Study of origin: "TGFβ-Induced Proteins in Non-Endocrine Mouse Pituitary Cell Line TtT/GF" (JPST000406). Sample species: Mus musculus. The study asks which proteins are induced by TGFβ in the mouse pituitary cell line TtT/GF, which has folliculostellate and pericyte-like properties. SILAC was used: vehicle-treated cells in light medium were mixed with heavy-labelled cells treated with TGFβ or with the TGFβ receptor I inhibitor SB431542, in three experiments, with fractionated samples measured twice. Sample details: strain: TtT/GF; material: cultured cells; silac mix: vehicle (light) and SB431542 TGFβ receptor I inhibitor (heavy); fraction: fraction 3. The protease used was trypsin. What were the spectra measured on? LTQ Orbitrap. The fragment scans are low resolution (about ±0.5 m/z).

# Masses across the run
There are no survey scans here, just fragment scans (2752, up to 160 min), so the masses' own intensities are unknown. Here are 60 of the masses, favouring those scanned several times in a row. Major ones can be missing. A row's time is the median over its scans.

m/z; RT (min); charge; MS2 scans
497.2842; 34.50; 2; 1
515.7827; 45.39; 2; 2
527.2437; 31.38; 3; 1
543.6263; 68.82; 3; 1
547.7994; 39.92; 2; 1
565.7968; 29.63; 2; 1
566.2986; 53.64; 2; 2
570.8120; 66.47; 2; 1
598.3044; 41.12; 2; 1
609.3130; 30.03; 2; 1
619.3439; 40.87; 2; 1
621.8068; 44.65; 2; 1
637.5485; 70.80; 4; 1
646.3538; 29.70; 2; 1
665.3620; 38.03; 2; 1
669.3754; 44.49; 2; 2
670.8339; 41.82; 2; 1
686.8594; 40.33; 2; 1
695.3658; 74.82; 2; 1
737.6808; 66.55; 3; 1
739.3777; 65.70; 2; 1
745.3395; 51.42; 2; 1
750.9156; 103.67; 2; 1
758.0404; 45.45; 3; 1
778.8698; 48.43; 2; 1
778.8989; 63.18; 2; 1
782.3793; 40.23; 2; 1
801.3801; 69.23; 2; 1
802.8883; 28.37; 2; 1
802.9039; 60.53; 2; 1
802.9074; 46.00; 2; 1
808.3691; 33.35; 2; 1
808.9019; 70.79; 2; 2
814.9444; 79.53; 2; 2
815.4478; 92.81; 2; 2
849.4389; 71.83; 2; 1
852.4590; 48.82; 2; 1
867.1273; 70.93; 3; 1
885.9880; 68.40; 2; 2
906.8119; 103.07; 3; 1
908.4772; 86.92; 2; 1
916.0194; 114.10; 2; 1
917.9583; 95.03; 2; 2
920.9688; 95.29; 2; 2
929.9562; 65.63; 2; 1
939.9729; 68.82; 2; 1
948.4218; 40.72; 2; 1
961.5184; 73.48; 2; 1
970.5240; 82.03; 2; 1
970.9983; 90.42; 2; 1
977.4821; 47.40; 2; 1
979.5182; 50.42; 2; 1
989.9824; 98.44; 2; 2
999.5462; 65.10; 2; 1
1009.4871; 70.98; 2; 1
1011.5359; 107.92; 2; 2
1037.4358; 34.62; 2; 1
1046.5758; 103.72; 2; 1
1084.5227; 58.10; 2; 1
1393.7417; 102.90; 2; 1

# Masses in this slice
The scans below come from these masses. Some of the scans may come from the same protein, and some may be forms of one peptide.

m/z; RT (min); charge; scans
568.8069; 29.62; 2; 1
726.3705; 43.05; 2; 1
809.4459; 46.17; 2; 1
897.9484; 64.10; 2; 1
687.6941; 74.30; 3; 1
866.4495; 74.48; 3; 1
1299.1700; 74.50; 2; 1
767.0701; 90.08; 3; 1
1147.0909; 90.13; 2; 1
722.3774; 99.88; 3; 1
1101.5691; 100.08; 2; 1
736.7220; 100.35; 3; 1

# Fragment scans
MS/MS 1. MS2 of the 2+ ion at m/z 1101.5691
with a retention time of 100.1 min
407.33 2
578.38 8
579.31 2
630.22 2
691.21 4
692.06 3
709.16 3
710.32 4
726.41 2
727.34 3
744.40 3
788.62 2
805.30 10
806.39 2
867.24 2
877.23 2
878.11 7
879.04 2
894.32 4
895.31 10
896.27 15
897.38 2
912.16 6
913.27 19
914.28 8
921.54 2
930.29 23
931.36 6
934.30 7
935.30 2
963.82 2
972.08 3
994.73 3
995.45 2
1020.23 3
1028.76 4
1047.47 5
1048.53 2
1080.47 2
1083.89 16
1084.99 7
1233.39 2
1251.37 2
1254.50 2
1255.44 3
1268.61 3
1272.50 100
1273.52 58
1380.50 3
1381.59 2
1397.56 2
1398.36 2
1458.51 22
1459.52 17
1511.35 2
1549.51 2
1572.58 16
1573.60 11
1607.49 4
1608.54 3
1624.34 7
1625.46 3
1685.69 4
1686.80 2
Explained peaks:
ion	m/z
y6	691.21
y7	805.30
y8	934.30
y9	1047.47
y11	1272.50
y12	1458.51
y13	1572.58
y14	1685.69
y17++	994.73
b6	630.22
b8	930.29
b12	1397.56
y11-H2O	1254.50
y11-NH3	1255.44
b8-H2O	912.16
b8-NH3	913.27
b11-NH3	1251.37
b12-NH3	1380.50
b14-NH3	1607.49
y7 iso1	806.39
b8-NH3 iso1	914.28
b8 iso1	931.36
y8 iso1	935.30
y9 iso1	1048.53
y11 iso1	1273.52
b12-NH3 iso1	1381.59
y12 iso1	1459.52
y13 iso1	1573.60
b14-NH3 iso1	1608.54
y14 iso1	1686.80
Leading candidate: VNESSLNWPQLENIGNFIK
Assignment confidence: 99%
Protein: Calponin-3 (Cnn3, Q9DAW9)

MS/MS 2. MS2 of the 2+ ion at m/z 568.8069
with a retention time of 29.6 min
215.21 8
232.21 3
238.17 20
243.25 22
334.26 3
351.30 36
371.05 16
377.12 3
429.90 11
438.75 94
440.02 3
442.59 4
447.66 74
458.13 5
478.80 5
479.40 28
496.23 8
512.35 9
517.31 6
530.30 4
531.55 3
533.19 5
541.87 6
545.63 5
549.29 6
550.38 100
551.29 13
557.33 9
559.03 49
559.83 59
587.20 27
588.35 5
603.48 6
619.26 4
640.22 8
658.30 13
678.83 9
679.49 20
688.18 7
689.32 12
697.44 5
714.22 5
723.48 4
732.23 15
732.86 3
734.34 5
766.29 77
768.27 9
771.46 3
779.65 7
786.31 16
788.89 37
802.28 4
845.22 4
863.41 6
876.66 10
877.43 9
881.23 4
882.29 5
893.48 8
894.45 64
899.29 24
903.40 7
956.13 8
Explained peaks:
ion	m/z
y2	238.17
y3	351.30
y4	479.40
y5	550.38
y6	679.49
y7	766.29
y8	894.45
y8++	447.66
y9++	512.35
b2	243.25
b3	371.05
b4	458.13
b5	587.20
b6	658.30
b7	786.31
b8	899.29
y3-NH3	334.26
b6-H2O	640.22
b7-H2O	768.27
b8-NH3	882.29
a2	215.21
precursor-H2O++	559.83
y5 iso1	551.29
b5 iso1	588.35
Leading candidate: LEQSEAQLGR(+6.02)
Assignment confidence: 99%
Protein: COP9 signalosome complex subunit 5 (Cops5, O35864)

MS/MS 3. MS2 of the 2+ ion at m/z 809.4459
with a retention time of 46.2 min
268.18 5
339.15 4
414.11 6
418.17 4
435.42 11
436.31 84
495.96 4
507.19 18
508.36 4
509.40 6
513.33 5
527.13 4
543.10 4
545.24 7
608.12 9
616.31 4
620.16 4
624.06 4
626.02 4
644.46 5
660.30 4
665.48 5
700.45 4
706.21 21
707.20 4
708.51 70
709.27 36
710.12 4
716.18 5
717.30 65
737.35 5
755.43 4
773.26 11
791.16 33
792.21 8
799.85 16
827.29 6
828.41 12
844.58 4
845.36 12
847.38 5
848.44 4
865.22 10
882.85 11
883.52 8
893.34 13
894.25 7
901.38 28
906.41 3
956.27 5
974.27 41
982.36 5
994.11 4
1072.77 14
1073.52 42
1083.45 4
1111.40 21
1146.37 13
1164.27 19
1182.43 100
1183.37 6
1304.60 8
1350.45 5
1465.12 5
Explained peaks:
ion	m/z
y2	268.18
y3	339.15
y4	436.31
y5	507.19
y6	620.16
y7	717.30
y8	845.36
y9	974.27
y10	1073.52
b6	545.24
b8	773.26
b9	901.38
b11	1111.40
b12	1182.43
y4-H2O	418.17
y8-H2O	827.29
y8-NH3	828.41
b5-H2O	414.11
b6-H2O	527.13
b8-H2O	755.43
a7	616.31
a11	1083.45
y5 iso1	508.36
b12 iso1	1183.37
Leading candidate: ISSSGIVEQPLAPADK(+6.02)
Assignment confidence: 99%
Protein: Protein O-mannosyl-transferase TMTC3 (Tmtc3, Q8BRH0)

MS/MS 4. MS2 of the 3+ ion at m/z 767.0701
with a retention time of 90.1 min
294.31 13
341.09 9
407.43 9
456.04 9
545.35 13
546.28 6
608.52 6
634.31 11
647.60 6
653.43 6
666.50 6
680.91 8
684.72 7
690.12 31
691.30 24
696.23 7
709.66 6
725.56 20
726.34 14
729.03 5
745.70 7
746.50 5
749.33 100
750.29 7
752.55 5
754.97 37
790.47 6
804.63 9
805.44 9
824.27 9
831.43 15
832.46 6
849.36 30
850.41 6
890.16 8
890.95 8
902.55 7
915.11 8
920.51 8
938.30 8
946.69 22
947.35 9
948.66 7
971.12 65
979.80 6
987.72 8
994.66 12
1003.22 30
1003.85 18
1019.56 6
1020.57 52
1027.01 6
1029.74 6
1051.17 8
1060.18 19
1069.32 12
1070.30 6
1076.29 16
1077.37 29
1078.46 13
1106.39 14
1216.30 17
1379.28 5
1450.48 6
Explained peaks:
ion	m/z
y5	634.31
y6	691.30
y8	849.36
y9	920.51
y17++	979.80
b3	341.09
b9	1069.32
b10	1216.30
b11++	690.12
b12	1450.48
b12++	725.56
b14++	804.63
b17++	946.69
b18++	1003.22
b19++	1060.18
y8-H2O	831.43
y17-H2O++	971.12
y18-H2O++	1020.57
b15-H2O++	824.27
y8 iso1	850.41
b9 iso1	1070.30
Leading candidate: IQVPNC(+57.02)DEIFYAGTGNLLLR(+6.02)
Assignment confidence: 99%
Protein: Coatomer subunit alpha (Copa, Q8CIE6)

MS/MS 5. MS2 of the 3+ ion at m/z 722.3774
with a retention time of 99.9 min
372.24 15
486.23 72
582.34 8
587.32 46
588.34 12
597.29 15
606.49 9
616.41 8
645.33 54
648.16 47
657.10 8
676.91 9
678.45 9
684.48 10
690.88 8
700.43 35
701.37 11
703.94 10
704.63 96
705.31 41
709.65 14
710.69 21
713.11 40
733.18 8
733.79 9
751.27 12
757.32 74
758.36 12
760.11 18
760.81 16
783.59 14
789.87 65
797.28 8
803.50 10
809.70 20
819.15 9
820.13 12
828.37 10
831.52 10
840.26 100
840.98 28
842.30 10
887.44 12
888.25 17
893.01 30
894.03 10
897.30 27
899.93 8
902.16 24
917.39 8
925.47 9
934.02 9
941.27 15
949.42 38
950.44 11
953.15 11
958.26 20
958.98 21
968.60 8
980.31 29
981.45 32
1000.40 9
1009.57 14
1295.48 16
Explained peaks:
ion	m/z
y4	372.24
y5	486.23
y6	587.32
y7	700.43
y8	757.32
b11	1295.48
b11++	648.16
b12++	704.63
b13++	733.79
b14++	789.87
b15++	840.26
b16++	897.30
b18++	981.45
y6 iso1	588.34
y7 iso1	701.37
y8 iso1	758.36
Leading candidate: DEGWLAEHMLILGITNPAGK
Assignment confidence: 90%
Protein: Phosphoenolpyruvate carboxykinase [GTP], mitochondrial (Pck2, Q8BH04)

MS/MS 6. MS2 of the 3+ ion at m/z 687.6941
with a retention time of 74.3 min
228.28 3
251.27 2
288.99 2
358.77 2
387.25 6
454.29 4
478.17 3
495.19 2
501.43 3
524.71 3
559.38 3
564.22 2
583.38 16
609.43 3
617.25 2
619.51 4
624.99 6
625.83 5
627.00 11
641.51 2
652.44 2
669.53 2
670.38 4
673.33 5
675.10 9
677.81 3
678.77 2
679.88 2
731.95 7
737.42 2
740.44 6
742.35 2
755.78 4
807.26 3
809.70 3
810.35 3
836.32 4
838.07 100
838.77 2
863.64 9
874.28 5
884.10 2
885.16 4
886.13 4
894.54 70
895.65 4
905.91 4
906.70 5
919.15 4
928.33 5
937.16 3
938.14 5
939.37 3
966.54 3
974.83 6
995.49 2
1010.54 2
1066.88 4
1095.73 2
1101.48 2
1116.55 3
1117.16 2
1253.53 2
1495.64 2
Explained peaks:
ion	m/z
y3	454.29
y4	583.38
y11++	731.95
y13++	838.07
y14++	894.54
b3	387.25
b8	995.49
b10++	627.00
b11-NH3++	675.10
Leading candidate: LC(+57.02)LPDFDK(+6.02)QELLEC(+57.02)IR(+6.02)
Assignment confidence: 99%
Protein: Branched-chain-amino-acid aminotransferase, mitochondrial (Bcat2, O35855)

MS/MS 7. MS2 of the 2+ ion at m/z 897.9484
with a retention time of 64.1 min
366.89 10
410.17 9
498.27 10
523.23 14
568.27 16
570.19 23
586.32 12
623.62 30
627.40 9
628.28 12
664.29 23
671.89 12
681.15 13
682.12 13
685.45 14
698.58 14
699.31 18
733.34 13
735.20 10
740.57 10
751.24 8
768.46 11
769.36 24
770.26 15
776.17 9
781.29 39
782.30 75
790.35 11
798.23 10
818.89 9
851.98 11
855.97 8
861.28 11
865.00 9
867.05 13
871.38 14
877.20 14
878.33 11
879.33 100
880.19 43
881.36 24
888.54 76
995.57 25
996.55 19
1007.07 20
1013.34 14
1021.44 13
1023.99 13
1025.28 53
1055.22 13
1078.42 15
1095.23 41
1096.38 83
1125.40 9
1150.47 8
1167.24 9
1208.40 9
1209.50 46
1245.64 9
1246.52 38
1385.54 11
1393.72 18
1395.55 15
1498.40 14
Explained peaks:
ion	m/z
y4	410.17
y5	570.19
y7	782.30
y9	1025.28
y10	1096.38
y11	1209.50
y12	1395.55
b5	586.32
b6	699.31
b9	1013.34
b12	1385.54
y8-NH3	879.33
y10-H2O	1078.42
b5-H2O	568.27
b11-NH3	1208.40
a8	871.38
precursor-H2O++	888.54
y8-NH3 iso1	880.19
Leading candidate: TLGQWIAENPDC(+57.02)LGSK(+6.02)
Assignment confidence: 99%
Protein: Mannose-6-phosphate isomerase (Mpi, Q924M7)

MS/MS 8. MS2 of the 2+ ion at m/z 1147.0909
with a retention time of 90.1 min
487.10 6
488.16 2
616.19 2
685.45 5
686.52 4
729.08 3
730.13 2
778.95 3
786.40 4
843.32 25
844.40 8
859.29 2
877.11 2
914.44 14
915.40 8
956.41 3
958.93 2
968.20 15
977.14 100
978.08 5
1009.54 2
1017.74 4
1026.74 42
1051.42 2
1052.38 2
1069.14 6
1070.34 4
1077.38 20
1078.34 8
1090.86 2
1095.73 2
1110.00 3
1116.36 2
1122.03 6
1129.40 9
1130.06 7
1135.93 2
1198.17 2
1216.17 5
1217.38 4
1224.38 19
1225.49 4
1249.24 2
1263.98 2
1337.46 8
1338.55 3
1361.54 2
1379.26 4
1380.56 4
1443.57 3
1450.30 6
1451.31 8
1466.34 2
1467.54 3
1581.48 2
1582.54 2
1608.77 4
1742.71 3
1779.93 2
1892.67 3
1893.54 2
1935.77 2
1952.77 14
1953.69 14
Against scan 4, this peptide measures about 6.02 Da lighter. Shared peaks include scan 4's b9, b10 and b12. Moved by the same mass, divided by the ion's charge: that scan's y6 to 685.45, y8 to 843.32, y9 to 914.44, y17++ to 977.14.
Explained peaks:
ion	m/z
y6	685.45
y7	786.40
y8	843.32
y9	914.44
y10	1077.38
y11	1224.38
y12	1337.46
y17	1952.77
y17++	977.14
y18++	1026.74
b8	956.41
b9	1069.14
b10	1216.17
b11	1379.26
b12	1450.30
b17	1892.67
b9-NH3	1052.38
b11-H2O	1361.54
y17-H2O++ or y17-NH3++	968.20
y8 iso1	844.40
y9 iso1	915.40
b9 iso1	1070.34
y10 iso1	1078.34
y11 iso1	1225.49
y12 iso1	1338.55
b17 iso1	1893.54
y17 iso1	1953.69
Leading candidate: IQVPNC(+57.02)DEIFYAGTGNLLLR
Assignment confidence: 99%
Protein: Coatomer subunit alpha (Copa, Q8CIE6)

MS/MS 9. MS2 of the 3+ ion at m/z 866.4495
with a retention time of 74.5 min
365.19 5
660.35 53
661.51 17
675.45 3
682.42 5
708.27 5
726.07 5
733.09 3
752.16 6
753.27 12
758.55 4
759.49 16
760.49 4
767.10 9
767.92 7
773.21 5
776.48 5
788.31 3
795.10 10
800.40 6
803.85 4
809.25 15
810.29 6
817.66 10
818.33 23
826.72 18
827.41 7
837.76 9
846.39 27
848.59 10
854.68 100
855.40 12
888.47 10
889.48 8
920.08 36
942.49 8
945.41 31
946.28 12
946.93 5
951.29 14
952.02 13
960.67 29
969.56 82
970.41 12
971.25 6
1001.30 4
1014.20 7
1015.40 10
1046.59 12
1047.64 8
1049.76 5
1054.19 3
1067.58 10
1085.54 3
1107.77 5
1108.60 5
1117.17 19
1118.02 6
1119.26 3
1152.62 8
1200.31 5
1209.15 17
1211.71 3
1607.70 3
Explained peaks:
ion	m/z
y3	365.19
y6	660.35
y7	759.49
y8	888.47
y9	945.41
y10	1046.59
b14++	776.48
b15++	826.72
b16++	855.40
b17++	920.08
b18++	969.56
b20++	1067.58
b21++	1117.17
b22++	1152.62
b23++	1209.15
y15-H2O++	758.55
b16-H2O++	846.39
b15-H2O++ or b15-NH3++	818.33
y6 iso1	661.51
y7 iso1	760.49
y9 iso1	946.28
y10 iso1	1047.64
Leading candidate: TFSHELSDFGLESTTGEVPVVAIR(+6.02)
Assignment confidence: 99%
Protein: Protein disulfide-isomerase A3 (Pdia3, P27773)

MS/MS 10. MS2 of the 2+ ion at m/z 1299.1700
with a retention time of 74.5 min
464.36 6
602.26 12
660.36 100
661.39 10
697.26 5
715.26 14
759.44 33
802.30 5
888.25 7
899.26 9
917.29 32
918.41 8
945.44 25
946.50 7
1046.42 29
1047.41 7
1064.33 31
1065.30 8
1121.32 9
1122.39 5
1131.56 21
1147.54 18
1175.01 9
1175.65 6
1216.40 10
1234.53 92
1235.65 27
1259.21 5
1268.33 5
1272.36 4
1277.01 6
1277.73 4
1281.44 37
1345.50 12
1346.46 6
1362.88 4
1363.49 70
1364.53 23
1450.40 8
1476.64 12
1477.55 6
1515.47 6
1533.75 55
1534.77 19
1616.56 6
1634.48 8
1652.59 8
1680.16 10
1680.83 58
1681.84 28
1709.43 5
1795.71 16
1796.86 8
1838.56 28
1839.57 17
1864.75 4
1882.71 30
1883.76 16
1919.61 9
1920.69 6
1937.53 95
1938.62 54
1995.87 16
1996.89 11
Same neutral mass as scan 9, in a different charge state and at about the same time. Shared peaks include scan 9's y6, y7, y8 and y9.
Explained peaks:
ion	m/z
y4	464.36
y6	660.36
y7	759.44
y8	888.25
y9	945.44
y11	1147.54
y14	1476.64
y15	1533.75
y16	1680.83
y17	1795.71
y18	1882.71
y19	1995.87
y21++	1131.56
y22++	1175.01
b5	602.26
b6	715.26
b7	802.30
b8	917.29
b9	1064.33
b10	1121.32
b13	1450.40
b15	1652.59
b16	1709.43
b17	1838.56
b18	1937.53
y18-H2O	1864.75
b6-H2O	697.26
b8-H2O	899.26
b11-H2O	1216.40
b12-H2O	1345.50
b15-H2O	1634.48
b18-H2O	1919.61
y10 or b9-H2O	1046.42
y12 or b11	1234.53
y13 or b12	1363.49
y6 iso1	661.39
b8 iso1	918.41
y9 iso1	946.50
b9 iso1	1065.30
b10 iso1	1122.39
b12-H2O iso1	1346.46
y14 iso1	1477.55
y15 iso1	1534.77
y16 iso1	1681.84
y17 iso1	1796.86
b17 iso1	1839.57
y18 iso1	1883.76
b18-H2O iso1	1920.69
b18 iso1	1938.62
y19 iso1	1996.89
Leading candidate: TFSHELSDFGLESTTGEVPVVAIR(+6.02)
Assignment confidence: 99%
Protein: Protein disulfide-isomerase A3 (Pdia3, P27773)

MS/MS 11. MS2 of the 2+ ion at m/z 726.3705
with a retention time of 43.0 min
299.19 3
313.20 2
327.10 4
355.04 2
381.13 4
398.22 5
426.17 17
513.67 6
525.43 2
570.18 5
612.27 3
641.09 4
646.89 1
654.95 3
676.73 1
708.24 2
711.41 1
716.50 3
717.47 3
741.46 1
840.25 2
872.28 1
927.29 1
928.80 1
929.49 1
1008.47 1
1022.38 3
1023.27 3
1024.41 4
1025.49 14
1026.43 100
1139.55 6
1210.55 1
Explained peaks:
ion	m/z
y5	612.27
y9	1026.43
y9++	513.67
y10++	570.18
b4	313.20
b5	426.17
b8	711.41
y9-H2O	1008.47
a5	398.22
Leading candidate: VAAALPGMESTQDR(+6.02)
Assignment confidence: 99%
Protein: Ras-related protein Rab-6A (Rab6a, P35279)

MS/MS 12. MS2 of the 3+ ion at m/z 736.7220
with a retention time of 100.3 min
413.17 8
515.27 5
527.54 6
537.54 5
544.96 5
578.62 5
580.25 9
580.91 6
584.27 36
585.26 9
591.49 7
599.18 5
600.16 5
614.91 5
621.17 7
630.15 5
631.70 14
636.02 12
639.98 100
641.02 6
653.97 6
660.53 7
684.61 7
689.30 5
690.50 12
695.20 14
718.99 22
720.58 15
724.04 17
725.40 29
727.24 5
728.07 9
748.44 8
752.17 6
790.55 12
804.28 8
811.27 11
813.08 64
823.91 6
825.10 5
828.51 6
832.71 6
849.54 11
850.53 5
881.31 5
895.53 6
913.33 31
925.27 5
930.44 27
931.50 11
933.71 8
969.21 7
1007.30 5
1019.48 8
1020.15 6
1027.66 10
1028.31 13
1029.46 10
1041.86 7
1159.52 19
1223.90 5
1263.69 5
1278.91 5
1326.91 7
Compared with scan 1, the neutral mass is about 6.02 Da heavier. The peaks in common include that scan's b6 and b8. Moved by the same mass: scan 1's y7 to 811.27.
Explained peaks:
ion	m/z
y3	413.17
y5	584.27
y7	811.27
y10++	591.49
y11++	639.98
y16++	933.71
b6	630.15
b8	930.44
b9	1027.66
b14++	813.08
b18++	1028.31
y12-H2O++	724.04
b7-NH3	727.24
b8-NH3	913.33
b12-H2O++	690.50
y5 iso1	585.26
b8 iso1	931.50
Leading candidate: VNESSLNWPQLENIGNFIK(+6.02)
Assignment confidence: 90%
Protein: Calponin-3 (Cnn3, Q9DAW9)

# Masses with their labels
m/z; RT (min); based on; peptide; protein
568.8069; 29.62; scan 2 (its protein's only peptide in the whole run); LEQSEAQLGR(+6.02); Cops5 (rests on one peptide)
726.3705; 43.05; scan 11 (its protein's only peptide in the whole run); VAAALPGMESTQDR(+6.02); Rab6a (rests on one peptide)
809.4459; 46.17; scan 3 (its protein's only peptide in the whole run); ISSSGIVEQPLAPADK(+6.02); Tmtc3 (rests on one peptide)
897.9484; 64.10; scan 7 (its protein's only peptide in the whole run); TLGQWIAENPDC(+57.02)LGSK(+6.02); Mpi (rests on one peptide)
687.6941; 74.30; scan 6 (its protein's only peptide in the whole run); LC(+57.02)LPDFDK(+6.02)QELLEC(+57.02)IR(+6.02); Bcat2 (rests on one peptide)
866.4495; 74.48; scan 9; TFSHELSDFGLESTTGEVPVVAIR(+6.02); Pdia3
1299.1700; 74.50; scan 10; TFSHELSDFGLESTTGEVPVVAIR(+6.02); Pdia3
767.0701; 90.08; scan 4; IQVPNC(+57.02)DEIFYAGTGNLLLR(+6.02); Copa
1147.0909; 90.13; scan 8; IQVPNC(+57.02)DEIFYAGTGNLLLR; Copa
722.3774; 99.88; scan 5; DEGWLAEHMLILGITNPAGK; Pck2
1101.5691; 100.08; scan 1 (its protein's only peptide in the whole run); VNESSLNWPQLENIGNFIK; Cnn3 (rests on one peptide)
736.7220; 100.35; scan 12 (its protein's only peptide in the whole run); VNESSLNWPQLENIGNFIK(+6.02); Cnn3 (rests on one peptide)